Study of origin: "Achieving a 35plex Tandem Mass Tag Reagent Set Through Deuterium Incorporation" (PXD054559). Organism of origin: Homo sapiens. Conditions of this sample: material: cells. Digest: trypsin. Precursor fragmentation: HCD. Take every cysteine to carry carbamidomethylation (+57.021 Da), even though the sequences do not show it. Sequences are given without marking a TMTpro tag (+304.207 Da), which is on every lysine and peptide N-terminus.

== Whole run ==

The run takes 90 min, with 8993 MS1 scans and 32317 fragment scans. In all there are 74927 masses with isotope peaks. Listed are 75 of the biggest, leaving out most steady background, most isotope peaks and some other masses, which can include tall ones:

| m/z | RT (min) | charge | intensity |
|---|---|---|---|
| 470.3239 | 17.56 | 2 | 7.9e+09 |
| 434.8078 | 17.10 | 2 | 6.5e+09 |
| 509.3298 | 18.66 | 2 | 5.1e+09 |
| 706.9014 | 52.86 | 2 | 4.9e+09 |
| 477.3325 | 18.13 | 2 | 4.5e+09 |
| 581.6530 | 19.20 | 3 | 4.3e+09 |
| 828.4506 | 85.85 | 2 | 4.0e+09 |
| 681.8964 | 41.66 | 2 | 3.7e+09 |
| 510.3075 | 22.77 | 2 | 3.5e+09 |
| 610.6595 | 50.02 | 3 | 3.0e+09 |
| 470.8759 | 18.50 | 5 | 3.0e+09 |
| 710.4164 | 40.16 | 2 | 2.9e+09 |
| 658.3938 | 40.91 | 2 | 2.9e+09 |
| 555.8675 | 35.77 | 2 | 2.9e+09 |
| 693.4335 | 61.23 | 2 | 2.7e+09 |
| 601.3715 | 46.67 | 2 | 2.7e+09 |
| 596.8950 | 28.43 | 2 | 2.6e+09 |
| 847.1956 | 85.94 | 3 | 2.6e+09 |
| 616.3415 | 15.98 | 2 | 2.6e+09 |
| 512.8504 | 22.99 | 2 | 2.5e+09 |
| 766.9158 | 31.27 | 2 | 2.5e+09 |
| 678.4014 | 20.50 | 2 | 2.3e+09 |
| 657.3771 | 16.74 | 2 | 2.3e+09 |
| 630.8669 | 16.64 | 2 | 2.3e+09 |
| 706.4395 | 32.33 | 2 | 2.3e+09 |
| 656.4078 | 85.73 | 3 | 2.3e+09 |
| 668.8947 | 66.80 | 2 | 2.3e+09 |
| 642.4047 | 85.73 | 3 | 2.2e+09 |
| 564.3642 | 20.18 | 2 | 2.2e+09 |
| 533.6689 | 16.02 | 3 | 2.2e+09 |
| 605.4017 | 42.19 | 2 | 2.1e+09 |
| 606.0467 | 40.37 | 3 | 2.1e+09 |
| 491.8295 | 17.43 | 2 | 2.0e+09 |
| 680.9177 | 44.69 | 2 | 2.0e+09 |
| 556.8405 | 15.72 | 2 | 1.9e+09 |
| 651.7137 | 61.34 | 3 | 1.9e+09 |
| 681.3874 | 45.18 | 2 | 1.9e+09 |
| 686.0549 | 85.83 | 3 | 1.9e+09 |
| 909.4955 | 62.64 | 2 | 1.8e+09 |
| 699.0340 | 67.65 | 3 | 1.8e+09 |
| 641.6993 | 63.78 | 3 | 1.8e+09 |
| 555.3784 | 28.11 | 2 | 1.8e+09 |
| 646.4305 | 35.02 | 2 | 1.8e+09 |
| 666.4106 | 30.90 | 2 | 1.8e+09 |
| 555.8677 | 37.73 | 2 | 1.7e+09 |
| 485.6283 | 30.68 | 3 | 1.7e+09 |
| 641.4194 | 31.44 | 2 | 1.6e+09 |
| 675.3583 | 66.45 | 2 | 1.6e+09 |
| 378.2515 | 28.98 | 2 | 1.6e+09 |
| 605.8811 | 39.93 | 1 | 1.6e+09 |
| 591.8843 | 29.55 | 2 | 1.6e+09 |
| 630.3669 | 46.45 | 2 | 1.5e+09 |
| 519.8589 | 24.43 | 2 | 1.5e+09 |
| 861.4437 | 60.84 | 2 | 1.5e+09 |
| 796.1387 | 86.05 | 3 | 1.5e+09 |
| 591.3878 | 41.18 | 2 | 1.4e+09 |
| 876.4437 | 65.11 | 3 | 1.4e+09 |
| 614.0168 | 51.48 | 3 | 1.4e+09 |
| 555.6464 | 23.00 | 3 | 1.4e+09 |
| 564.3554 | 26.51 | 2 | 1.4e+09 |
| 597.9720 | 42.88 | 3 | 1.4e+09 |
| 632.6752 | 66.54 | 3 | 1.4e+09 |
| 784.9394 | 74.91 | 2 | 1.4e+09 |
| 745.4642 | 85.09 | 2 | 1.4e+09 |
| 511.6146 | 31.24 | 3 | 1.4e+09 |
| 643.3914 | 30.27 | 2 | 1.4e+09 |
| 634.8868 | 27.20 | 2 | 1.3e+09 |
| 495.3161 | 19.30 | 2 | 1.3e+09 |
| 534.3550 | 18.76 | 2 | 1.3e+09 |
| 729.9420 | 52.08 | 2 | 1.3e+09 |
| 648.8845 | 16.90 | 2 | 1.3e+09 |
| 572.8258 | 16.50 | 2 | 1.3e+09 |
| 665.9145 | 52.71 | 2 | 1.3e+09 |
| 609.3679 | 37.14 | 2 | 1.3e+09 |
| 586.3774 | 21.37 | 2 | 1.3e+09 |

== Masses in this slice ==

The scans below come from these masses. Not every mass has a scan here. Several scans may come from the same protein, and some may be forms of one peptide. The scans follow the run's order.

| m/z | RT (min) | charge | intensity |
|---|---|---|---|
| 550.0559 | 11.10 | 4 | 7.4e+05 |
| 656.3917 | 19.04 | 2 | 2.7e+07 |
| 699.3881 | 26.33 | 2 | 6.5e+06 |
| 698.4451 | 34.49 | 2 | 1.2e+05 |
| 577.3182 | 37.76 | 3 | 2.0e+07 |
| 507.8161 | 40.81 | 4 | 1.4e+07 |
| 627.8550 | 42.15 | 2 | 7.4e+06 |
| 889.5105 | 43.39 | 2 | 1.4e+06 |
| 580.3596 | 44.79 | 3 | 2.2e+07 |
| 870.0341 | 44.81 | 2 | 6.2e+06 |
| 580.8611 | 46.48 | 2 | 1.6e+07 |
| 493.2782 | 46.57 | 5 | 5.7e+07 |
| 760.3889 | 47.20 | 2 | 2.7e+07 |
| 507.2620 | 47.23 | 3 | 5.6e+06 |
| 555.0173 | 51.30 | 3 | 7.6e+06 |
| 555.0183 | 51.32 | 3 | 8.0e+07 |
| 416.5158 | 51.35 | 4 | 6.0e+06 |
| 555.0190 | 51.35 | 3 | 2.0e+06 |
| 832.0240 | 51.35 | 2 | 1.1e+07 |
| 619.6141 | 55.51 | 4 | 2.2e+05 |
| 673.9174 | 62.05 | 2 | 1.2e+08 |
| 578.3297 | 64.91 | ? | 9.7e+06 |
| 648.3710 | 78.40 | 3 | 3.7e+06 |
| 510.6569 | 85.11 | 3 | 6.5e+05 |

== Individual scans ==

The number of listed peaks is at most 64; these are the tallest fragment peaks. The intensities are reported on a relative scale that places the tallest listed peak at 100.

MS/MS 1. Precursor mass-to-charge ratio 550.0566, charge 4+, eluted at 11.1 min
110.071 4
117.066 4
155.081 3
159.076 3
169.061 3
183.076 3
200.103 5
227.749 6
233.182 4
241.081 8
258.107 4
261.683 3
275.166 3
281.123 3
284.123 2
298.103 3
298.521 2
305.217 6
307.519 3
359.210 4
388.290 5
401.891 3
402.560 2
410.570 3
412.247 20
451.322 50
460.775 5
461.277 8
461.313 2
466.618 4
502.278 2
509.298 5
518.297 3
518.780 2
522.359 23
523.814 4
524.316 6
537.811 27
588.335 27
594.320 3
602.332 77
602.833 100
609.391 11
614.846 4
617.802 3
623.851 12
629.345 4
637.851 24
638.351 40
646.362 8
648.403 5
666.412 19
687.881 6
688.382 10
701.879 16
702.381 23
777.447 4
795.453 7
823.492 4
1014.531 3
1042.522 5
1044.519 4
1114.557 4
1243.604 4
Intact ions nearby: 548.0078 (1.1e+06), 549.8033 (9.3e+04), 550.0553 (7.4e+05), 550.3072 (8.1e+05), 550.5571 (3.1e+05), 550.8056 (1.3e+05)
Peak annotations: y_1 = 451.322 | y_2 = 522.359 | y_2²⁺ = 261.683 | y_3 = 609.391 | y_4 = 666.412 | y_5 = 795.453 | b_1 = 461.313 | b_5 = 823.492 | b_5²⁺ = 412.247 | b_5³⁺ = 275.166 | b_6²⁺ = 460.775 | b_6³⁺ = 307.519 | b_7²⁺ = 509.298 | b_8²⁺ = 537.811 | b_9²⁺ = 602.332 | b_9³⁺ = 401.891 | b_10²⁺ = 637.851 | b_11²⁺ = 701.879 | y_4-H2O = 648.403 | y_5-H2O = 777.447 | b_10-NH3²⁺ = 629.345 | int. GP = 155.081 | int. SA = 159.076 | int. AQ = 200.103 | int. QE = 258.107 | int. PGE = 284.123 | Imm-H = 110.071 | tag ion = 305.217 | b_9²⁺ 13C = 602.833 | b_11²⁺ 13C = 702.381
Proposed sequence: RHPAGPPGEAQEGSAK, 0.99

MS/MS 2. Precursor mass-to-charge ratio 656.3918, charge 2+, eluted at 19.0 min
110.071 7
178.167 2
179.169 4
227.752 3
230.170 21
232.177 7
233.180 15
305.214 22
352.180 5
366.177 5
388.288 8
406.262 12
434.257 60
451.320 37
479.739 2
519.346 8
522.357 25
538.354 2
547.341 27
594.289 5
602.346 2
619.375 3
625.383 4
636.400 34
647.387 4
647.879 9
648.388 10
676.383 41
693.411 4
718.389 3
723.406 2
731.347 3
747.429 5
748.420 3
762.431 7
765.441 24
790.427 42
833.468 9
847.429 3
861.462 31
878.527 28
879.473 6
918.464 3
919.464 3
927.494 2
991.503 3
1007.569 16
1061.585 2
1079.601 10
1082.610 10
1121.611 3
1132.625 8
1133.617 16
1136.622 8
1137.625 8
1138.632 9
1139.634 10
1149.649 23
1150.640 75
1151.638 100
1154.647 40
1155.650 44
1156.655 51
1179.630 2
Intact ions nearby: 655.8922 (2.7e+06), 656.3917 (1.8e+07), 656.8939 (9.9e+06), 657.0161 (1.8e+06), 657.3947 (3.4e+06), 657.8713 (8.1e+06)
Peak annotations: no ion series assigned
Proposed sequence: unassigned

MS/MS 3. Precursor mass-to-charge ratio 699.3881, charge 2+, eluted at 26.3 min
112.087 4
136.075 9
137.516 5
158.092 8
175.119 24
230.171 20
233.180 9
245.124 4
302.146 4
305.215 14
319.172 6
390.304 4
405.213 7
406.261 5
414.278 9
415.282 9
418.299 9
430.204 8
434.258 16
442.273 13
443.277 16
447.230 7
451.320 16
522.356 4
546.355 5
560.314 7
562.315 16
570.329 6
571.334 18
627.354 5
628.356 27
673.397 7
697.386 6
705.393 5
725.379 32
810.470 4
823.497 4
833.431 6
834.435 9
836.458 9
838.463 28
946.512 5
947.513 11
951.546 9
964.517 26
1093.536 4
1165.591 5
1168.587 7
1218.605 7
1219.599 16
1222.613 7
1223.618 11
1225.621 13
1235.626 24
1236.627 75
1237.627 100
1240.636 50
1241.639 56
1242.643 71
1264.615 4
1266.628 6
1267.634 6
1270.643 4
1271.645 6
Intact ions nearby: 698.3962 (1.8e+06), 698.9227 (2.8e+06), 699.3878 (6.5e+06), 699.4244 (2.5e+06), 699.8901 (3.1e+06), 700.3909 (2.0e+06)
Peak annotations: y_1 = 175.119 | y_3 = 319.172 | y_4 = 447.230 | y_5 = 560.314 | y_6 = 673.397 | y_7 = 836.458 | y_8 = 964.517 | b_1 = 434.258 | b_2 = 562.315 | b_3 = 725.379 | b_4 = 838.463 | b_5 = 951.546 | y_1-NH3 = 158.092 | y_2-NH3 = 245.124 | y_3-NH3 = 302.146 | y_4-NH3 = 430.204 | y_8-H2O = 946.512 | a_1 = 406.261 | a_3 = 697.386 | a_4 = 810.470 | int. QYL = 405.213 | Imm-R-NH3 = 112.087 | Imm-Y = 136.075 | tag ion = 305.215
Proposed sequence: EQYLIQGSR, 0.99

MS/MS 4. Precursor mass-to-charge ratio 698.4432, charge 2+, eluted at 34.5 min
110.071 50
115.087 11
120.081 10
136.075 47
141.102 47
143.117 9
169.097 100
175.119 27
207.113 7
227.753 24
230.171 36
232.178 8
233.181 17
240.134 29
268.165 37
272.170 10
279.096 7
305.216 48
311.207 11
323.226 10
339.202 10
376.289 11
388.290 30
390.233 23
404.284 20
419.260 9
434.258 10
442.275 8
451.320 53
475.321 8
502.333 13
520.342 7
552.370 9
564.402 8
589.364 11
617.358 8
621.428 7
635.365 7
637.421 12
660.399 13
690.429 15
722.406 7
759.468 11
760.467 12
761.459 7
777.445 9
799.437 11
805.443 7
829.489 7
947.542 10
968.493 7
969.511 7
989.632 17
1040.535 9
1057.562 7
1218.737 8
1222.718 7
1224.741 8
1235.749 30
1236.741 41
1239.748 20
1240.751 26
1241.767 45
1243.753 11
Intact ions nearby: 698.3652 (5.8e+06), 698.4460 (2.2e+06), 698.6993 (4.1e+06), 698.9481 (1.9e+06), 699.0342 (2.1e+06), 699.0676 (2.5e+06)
Peak annotations: y_1 = 451.320 | y_3 = 637.421 | b_1 = 404.284 | b_2 = 475.321 | b_3 = 589.364 | b_4 = 660.399 | b_5 = 759.468 | a_1 = 376.289 | tag ion = 305.216
Proposed sequence: VANAVSVK, 0.90

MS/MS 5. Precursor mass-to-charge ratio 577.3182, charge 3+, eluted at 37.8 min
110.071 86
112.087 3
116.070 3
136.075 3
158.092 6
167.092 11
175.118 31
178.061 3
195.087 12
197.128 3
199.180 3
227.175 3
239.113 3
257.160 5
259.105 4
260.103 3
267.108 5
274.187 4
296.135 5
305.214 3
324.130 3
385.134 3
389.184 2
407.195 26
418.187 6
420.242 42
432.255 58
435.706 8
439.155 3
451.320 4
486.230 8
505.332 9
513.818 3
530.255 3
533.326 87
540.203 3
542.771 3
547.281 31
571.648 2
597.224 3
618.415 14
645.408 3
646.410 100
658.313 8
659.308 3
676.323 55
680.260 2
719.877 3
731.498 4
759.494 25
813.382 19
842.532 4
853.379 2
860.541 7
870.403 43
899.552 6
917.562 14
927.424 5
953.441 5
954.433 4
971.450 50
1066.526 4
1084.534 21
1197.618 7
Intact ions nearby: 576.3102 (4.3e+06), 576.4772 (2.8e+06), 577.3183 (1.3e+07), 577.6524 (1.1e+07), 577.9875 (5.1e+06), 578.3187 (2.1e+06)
Peak annotations: y_1 = 175.118 | y_2 = 274.187 | y_4 = 432.255 | y_5 = 547.281 | y_6 = 676.323 | y_7 = 813.382 | y_7²⁺ = 407.195 | y_8 = 870.403 | y_8²⁺ = 435.706 | y_9 = 971.450 | y_9²⁺ = 486.230 | y_10 = 1084.534 | y_10²⁺ = 542.771 | y_11 = 1197.618 | b_1 = 420.242 | b_2 = 533.326 | b_3 = 646.410 | b_4 = 759.494 | b_5 = 860.541 | b_6 = 917.562 | y_1-NH3 = 158.092 | y_2-NH3 = 257.160 | y_5-NH3 = 530.255 | y_6-H2O = 658.313 | y_8-NH3 = 853.379 | y_9-H2O = 953.441 | y_9-NH3 = 954.433 | y_10-H2O = 1066.526 | b_5-H2O = 842.532 | b_6-H2O = 899.552 | b_11-H2O²⁺ = 719.877 | a_2 = 505.332 | a_3 = 618.415 | a_4 = 731.498 | int. GH-CO = 167.092 | int. GH = 195.087 | int. LL-CO = 199.180 | int. LL = 227.175 | int. HE-CO = 239.113 | int. HE = 267.108 | int. TGH = 296.135 | int. GHE = 324.130 | int. GHED = 439.155 | Imm-H = 110.071 | Imm-R-NH3 = 112.087 | tag ion = 305.214
Proposed sequence: DLLLTGHEDGTVR, 0.99

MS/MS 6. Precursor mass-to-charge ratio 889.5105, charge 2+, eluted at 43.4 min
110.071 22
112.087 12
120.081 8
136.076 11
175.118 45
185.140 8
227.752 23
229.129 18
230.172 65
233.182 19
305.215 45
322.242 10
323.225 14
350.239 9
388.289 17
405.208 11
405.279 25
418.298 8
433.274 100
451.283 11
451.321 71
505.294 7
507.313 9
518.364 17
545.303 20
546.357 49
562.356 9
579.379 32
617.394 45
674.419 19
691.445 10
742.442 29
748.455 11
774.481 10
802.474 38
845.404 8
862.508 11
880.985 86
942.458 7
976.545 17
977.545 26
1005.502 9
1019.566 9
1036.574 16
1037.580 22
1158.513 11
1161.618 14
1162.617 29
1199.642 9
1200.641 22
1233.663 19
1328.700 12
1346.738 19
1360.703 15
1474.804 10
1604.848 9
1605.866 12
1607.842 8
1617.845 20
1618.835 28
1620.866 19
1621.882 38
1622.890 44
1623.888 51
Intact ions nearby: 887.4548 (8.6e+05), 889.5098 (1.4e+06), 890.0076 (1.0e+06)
Peak annotations: y_1 = 451.321 | y_2 = 579.379 | y_3 = 742.442 | y_5 = 976.545 | y_7 = 1161.618 | b_1 = 433.274 | b_2 = 546.357 | b_3 = 617.394 | b_4 = 674.419 | b_5 = 802.474 | b_7 = 1036.574 | b_8 = 1199.642 | y_2-NH3 = 562.356 | a_1 = 405.279 | a_2 = 518.364 | a_5 = 774.481 | Imm-F = 120.081 | Imm-Y = 136.076 | tag ion = 305.215
Proposed sequence: QLAGQSFYQK, 0.99

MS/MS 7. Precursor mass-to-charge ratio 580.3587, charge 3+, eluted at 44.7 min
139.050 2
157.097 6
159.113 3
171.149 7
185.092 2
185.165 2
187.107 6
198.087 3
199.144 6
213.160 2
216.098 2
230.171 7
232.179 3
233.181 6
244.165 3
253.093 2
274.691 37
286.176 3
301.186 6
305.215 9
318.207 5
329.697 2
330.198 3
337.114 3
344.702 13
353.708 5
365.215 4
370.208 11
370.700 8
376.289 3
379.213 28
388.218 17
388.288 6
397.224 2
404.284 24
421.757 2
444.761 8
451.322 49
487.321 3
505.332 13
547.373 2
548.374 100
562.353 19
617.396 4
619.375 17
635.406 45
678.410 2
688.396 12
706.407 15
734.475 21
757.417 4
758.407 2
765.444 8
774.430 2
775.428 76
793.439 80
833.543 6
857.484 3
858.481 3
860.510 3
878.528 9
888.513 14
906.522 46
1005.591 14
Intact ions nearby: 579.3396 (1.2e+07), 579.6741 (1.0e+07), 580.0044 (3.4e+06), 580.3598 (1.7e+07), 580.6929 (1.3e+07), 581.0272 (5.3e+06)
Peak annotations: y_1 = 451.322 | y_2 = 548.374 | y_2²⁺ = 274.691 | y_3 = 635.406 | y_3²⁺ = 318.207 | y_4 = 734.475 | y_5 = 833.543 | b_1 = 404.284 | b_2 = 505.332 | b_3 = 619.375 | b_4 = 706.407 | b_5 = 793.439 | b_6 = 906.522 | b_7 = 1005.591 | y_3-H2O = 617.396 | b_2-H2O = 487.321 | b_4-H2O = 688.396 | b_5-H2O = 775.428 | b_6-H2O = 888.513 | a_1 = 376.289 | a_4 = 678.410 | a_5 = 765.444 | a_6 = 878.528 | int. SP-CO = 157.097 | int. VS-CO = 159.113 | int. VV-CO = 171.149 | int. SP = 185.092 | int. IV-CO = 185.165 | int. VS = 187.107 | int. TN-H2O = 198.087 | int. VV = 199.144 | int. IV = 213.160 | int. TN = 216.098 | int. VVS = 286.176 | tag ion = 305.215
Proposed sequence: VTNSSIVVSPK, 0.99

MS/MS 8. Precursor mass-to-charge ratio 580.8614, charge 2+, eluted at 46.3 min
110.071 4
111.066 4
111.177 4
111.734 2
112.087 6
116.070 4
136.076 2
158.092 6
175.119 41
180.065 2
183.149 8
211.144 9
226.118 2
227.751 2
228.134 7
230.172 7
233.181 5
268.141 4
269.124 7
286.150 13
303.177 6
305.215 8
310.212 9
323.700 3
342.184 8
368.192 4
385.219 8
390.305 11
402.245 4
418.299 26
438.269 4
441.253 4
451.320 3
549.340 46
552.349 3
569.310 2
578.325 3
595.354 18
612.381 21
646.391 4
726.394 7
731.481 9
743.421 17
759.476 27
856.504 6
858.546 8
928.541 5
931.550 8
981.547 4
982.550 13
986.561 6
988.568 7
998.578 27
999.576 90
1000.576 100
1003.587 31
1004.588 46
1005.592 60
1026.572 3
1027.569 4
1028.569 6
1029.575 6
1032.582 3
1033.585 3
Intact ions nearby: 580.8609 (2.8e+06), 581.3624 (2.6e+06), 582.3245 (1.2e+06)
Peak annotations: y_1 = 175.119 | y_2 = 303.177 | y_3 = 402.245 | y_5 = 612.381 | y_6 = 743.421 | b_1 = 418.299 | b_2 = 549.340 | b_3 = 646.391 | b_4 = 759.476 | b_5 = 858.546 | y_1-NH3 = 158.092 | y_2-NH3 = 286.150 | y_3-NH3 = 385.219 | y_5-NH3 = 595.354 | y_6-NH3 = 726.394 | a_1 = 390.305 | a_4 = 731.481 | int. PIV = 310.212 | int. MPI = 342.184 | int. PIVQ = 438.269 | int. MPIV = 441.253 | Imm-R-NH3 = 112.087 | tag ion = 305.215
Proposed sequence: IMPIVQR, 0.99

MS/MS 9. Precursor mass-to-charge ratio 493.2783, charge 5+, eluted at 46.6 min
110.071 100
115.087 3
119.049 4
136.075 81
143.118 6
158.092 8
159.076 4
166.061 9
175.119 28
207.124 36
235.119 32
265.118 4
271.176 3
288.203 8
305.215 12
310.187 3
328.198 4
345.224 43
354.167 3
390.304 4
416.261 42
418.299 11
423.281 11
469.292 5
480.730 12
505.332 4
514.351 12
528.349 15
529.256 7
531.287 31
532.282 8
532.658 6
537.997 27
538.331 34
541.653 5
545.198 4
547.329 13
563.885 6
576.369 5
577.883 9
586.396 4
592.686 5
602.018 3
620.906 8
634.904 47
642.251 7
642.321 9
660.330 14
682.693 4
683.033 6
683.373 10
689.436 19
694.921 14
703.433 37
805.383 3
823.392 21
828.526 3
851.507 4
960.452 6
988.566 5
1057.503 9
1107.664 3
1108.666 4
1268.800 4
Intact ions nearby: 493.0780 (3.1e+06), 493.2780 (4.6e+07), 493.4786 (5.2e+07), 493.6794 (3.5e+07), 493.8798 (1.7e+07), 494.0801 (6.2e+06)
Peak annotations: y_1 = 175.119 | y_2 = 288.203 | y_3 = 345.224 | y_4 = 416.261 | y_5 = 531.287 | y_6 = 660.330 | y_7 = 823.392 | y_8 = 960.452 | y_8²⁺ = 480.730 | y_9 = 1057.503 | y_9²⁺ = 529.256 | b_1 = 418.299 | b_2 = 505.332 | b_3 = 576.369 | b_5²⁺ = 423.281 | b_7²⁺ = 528.349 | b_8²⁺ = 577.883 | b_9 = 1268.800 | b_9²⁺ = 634.904 | b_10²⁺ = 703.433 | b_10³⁺ = 469.292 | b_12³⁺ = 547.329 | b_15³⁺ = 683.033 | y_1-NH3 = 158.092 | y_2-NH3 = 271.176 | y_3-NH3 = 328.198 | y_6-H2O = 642.321 | y_7-H2O = 805.383 | b_5-NH3 = 828.526 | b_10-NH3²⁺ = 694.921 | a_1 = 390.304 | int. SA = 159.076 | int. HP-CO = 207.124 | int. HP = 235.119 | int. HYED = 545.198 | int. PHYED = 642.251 | Imm-H = 110.071 | Imm-Y = 136.075 | tag ion = 305.215 | b_15³⁺ 13C = 683.373
Proposed sequence: LSALRPIVNHPHYEDAGLR, 0.99

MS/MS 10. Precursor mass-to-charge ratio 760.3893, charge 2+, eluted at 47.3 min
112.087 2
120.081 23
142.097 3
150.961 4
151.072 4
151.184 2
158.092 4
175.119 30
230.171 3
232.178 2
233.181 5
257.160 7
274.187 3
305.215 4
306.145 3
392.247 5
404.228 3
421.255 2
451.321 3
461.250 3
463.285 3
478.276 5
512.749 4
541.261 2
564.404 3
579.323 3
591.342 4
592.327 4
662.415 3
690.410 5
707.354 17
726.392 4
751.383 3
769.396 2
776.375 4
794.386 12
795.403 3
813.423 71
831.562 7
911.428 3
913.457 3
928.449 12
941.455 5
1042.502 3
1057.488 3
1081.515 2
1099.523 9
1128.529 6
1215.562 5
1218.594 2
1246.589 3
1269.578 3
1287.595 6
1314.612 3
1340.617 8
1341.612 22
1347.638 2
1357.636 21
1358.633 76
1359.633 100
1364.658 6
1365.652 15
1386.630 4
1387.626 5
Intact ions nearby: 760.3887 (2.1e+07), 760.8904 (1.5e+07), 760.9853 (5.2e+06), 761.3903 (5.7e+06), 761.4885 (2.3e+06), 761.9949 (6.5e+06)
Peak annotations: y_1 = 175.119 | y_2 = 274.187 | y_3 = 421.255 | y_4 = 478.276 | y_5 = 579.323 | y_6 = 726.392 | y_7 = 813.423 | y_8 = 928.449 | y_9 = 1057.488 | y_10 = 1128.529 | b_1 = 392.247 | b_2 = 463.285 | b_3 = 592.327 | b_4 = 707.354 | b_5 = 794.386 | b_6 = 941.455 | b_7 = 1042.502 | b_8 = 1099.523 | b_9 = 1246.589 | y_1-NH3 = 158.092 | y_2-NH3 = 257.160 | y_3-NH3 = 404.228 | y_4-NH3 = 461.250 | y_8-NH3 = 911.428 | b_5-H2O = 776.375 | b_8-H2O = 1081.515 | a_6 = 913.457 | a_9 = 1218.594 | prec-H2O²⁺ = 751.383 | int. FTG = 306.145 | Imm-R-NH3 = 112.087 | Imm-F = 120.081 | tag ion = 305.215
Proposed sequence: SAEDSFTGFVR, 0.99

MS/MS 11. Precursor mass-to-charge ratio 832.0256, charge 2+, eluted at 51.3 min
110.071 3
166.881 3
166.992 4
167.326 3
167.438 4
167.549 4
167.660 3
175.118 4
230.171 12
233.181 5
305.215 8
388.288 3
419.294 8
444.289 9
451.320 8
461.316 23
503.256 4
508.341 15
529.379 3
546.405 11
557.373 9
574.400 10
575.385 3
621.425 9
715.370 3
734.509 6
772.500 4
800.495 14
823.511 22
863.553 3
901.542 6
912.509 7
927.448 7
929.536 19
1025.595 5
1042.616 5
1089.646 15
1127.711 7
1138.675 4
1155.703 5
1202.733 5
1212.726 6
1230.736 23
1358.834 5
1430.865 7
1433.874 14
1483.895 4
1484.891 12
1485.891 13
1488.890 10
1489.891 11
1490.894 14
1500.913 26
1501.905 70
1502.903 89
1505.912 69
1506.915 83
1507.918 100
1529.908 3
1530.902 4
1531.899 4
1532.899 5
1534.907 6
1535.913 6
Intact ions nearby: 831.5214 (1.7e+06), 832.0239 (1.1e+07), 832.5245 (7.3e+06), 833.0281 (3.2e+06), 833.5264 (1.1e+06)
Peak annotations: y_1 = 451.320 | y_2 = 508.341 | y_3 = 621.425 | y_4 = 734.509 | y_5 = 863.553 | y_7 = 1089.646 | y_8 = 1202.733 | b_1 = 461.316 | b_2 = 574.400 | b_4 = 800.495 | b_5 = 929.536 | b_6 = 1042.616 | b_7 = 1155.703 | b_8 = 1212.726 | b_2-NH3 = 557.373 | b_5-NH3 = 912.509 | b_6-NH3 = 1025.595 | b_7-NH3 = 1138.675 | a_2 = 546.405 | a_4 = 772.500 | a_5 = 901.542 | a_7 = 1127.711 | prec-NH3²⁺ = 823.511 | tag ion = 305.215
Proposed sequence: RIPEEILGK, 0.99

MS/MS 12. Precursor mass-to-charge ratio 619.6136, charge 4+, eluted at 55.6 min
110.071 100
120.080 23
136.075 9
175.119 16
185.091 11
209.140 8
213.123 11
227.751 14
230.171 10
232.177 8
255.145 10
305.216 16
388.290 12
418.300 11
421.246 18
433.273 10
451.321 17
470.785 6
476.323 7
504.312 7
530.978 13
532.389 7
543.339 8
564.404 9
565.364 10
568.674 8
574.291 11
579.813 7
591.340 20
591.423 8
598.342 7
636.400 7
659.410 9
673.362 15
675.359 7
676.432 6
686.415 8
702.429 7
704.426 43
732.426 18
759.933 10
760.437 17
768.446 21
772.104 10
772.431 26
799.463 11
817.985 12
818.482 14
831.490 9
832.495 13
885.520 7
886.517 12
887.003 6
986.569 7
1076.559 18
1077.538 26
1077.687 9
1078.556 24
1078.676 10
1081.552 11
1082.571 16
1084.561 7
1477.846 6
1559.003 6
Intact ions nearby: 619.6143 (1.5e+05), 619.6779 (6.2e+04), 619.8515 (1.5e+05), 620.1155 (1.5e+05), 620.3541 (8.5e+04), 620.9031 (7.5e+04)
Peak annotations: y_1 = 175.119 | y_5 = 574.291 | y_6 = 673.362 | y_7 = 772.431 | y_8 = 885.520 | y_9²⁺ = 659.410 | y_10²⁺ = 768.446 | y_11²⁺ = 817.985 | y_12²⁺ = 886.517 | y_14²⁺ = 986.569 | b_1 = 433.273 | b_2 = 504.312 | b_3 = 591.340 | b_4 = 704.426 | b_5²⁺ = 421.246 | b_6²⁺ = 470.785 | b_7²⁺ = 579.813 | b_8³⁺ = 530.978 | b_9³⁺ = 568.674 | y_2-NH3 = 255.145 | y_10-NH3²⁺ = 759.933 | b_4-H2O = 686.415 | a_2 = 476.323 | a_4 = 676.432 | Imm-H = 110.071 | tag ion = 305.216 | y_10-NH3²⁺ 13C = 760.437 | y_11²⁺ 13C = 818.482
Proposed sequence: QASLHVW[Dioxidation]KIVVSNTPR, 0.90

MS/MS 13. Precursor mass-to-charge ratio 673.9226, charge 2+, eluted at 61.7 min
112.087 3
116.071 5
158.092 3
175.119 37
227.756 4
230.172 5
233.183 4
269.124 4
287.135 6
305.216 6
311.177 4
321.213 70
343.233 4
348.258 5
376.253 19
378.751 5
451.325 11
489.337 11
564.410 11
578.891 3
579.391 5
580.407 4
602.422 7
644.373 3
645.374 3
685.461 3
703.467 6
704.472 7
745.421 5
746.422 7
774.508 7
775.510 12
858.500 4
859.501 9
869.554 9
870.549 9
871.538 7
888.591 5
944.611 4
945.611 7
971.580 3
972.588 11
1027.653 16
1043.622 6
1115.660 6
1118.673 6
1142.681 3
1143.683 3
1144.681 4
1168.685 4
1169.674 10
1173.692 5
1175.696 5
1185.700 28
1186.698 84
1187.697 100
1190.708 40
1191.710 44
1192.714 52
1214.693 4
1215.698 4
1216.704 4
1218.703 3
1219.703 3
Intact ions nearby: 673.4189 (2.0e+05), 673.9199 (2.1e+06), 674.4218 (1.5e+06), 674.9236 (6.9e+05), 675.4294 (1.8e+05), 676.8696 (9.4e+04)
Peak annotations: y_1 = 175.119 | y_6 = 644.373 | y_7 = 745.421 | y_8 = 858.500 | y_9 = 971.580 | b_1 = 376.253 | b_2 = 489.337 | b_3 = 602.422 | b_4 = 703.467 | b_5 = 774.508 | b_7 = 944.611 | y_1-NH3 = 158.092 | y_2-NH3 = 287.135 | b_4-H2O = 685.461 | a_1 = 348.258 | Imm-R-NH3 = 112.087 | tag ion = 305.216
Proposed sequence: AIITALGVER, 0.99

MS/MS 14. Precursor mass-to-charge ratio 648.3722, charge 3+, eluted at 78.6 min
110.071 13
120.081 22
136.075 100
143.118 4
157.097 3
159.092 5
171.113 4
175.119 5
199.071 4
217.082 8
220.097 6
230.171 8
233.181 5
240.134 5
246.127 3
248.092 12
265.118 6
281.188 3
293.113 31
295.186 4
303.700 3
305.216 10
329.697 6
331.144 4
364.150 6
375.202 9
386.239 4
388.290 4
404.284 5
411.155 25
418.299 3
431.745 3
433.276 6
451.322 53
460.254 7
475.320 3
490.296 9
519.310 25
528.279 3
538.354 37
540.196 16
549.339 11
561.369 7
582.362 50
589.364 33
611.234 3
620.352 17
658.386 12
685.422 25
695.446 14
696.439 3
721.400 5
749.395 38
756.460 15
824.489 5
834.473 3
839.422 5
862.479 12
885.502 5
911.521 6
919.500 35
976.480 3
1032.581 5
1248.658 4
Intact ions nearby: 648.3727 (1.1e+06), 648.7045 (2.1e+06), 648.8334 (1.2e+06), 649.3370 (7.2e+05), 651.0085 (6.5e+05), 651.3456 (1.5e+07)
Peak annotations: y_1 = 451.322 | y_2 = 582.362 | y_3 = 695.446 | y_4 = 824.489 | y_5 = 911.521 | b_1 = 433.276 | b_2 = 490.296 | b_3 = 589.364 | b_4 = 749.395 | b_5 = 862.479 | b_6 = 919.500 | b_7 = 1032.581 | b_9 = 1248.658 | a_3 = 561.369 | a_4 = 721.400 | int. CIG = 331.144 | tag ion = 305.216
Proposed sequence: QGVCIGLSEIMK, 0.99

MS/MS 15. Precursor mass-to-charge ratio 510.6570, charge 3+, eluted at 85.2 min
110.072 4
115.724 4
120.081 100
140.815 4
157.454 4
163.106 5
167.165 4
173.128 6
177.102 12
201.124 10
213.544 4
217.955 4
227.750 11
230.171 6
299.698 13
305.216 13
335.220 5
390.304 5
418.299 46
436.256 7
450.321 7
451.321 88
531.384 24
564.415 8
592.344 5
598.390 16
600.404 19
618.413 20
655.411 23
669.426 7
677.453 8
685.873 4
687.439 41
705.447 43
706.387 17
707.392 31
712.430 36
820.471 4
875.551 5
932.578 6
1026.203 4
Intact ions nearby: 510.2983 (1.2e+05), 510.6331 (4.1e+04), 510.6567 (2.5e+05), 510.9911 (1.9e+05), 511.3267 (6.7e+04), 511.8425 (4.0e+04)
Peak annotations: y_1 = 451.321 | y_2 = 598.390 | y_2²⁺ = 299.698 | y_3 = 655.411 | y_4 = 712.430 | b_1 = 418.299 | b_2 = 531.384 | b_3 = 618.413 | b_4 = 705.447 | b_6 = 875.551 | b_7 = 932.578 | b_3-H2O = 600.404 | b_4-H2O = 687.439 | a_1 = 390.304 | a_4 = 677.453 | int. LS-CO = 173.128 | int. LS = 201.124 | Imm-F = 120.081 | tag ion = 305.216
Proposed sequence: LLSSLGGFK, 0.99

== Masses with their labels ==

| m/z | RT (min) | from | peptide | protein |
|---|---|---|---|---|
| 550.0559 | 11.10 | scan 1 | RHPAGPPGEAQEGSAK | LLGL2 |
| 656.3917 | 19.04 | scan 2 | no label | - |
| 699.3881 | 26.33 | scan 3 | EQYLIQGSR | POLG |
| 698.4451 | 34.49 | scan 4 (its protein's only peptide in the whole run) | VANAVSVK | CASP9 (rests on one peptide) |
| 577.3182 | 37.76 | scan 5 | DLLLTGHEDGTVR | LLGL2 |
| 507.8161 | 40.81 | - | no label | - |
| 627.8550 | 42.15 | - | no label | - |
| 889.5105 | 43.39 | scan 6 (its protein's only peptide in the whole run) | QLAGQSFYQK | FBLIM1 (rests on one peptide) |
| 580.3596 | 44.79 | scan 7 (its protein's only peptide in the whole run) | VTNSSIVVSPK | FBXO6 (rests on one peptide) |
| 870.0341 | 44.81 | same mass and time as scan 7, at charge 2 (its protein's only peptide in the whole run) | VTNSSIVVSPK | FBXO6 (rests on one peptide) |
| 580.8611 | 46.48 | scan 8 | IMPIVQR | GCN1 |
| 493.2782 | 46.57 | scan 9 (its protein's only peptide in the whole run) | LSALRPIVNHPHYEDAGLR | DPY19L1 (rests on one peptide) |
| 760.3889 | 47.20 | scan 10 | SAEDSFTGFVR | LLGL2 |
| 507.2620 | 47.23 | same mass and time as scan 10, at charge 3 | SAEDSFTGFVR | LLGL2 |
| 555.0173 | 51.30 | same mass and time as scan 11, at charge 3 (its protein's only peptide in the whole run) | RIPEEILGK | MAP2K2 (rests on one peptide) |
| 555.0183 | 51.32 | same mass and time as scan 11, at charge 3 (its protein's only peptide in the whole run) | RIPEEILGK | MAP2K2 (rests on one peptide) |
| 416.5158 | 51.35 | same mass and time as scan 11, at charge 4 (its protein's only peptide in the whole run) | RIPEEILGK | MAP2K2 (rests on one peptide) |
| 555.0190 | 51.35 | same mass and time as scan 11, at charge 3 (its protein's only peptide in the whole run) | RIPEEILGK | MAP2K2 (rests on one peptide) |
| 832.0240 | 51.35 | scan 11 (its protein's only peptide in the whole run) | RIPEEILGK | MAP2K2 (rests on one peptide) |
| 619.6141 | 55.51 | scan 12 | QASLHVW[Dioxidation]KIVVSNTPR | GCN1 |
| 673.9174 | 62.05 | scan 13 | AIITALGVER | GCN1 |
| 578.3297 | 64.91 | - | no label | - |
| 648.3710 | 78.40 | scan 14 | QGVCIGLSEIMK | GCN1 |
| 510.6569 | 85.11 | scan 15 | LLSSLGGFK | GCN1 |

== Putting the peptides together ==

- Scans 1, 5 and 10: 3 peptides of LLGL scribble cell polarity complex component 2 (LLGL2, Q6P1M3). These scans cover residues 436-448, 667-682 and 704-714 of its 1020 residues.
- Scans 8, 12, 13, 14 and 15: 5 peptides of Stalled ribosome sensor GCN1 (GCN1, Q92616). These scans cover residues 591-599, 1616-1622, 1872-1881, 1902-1917 and 1981-1992 of its 2671 residues.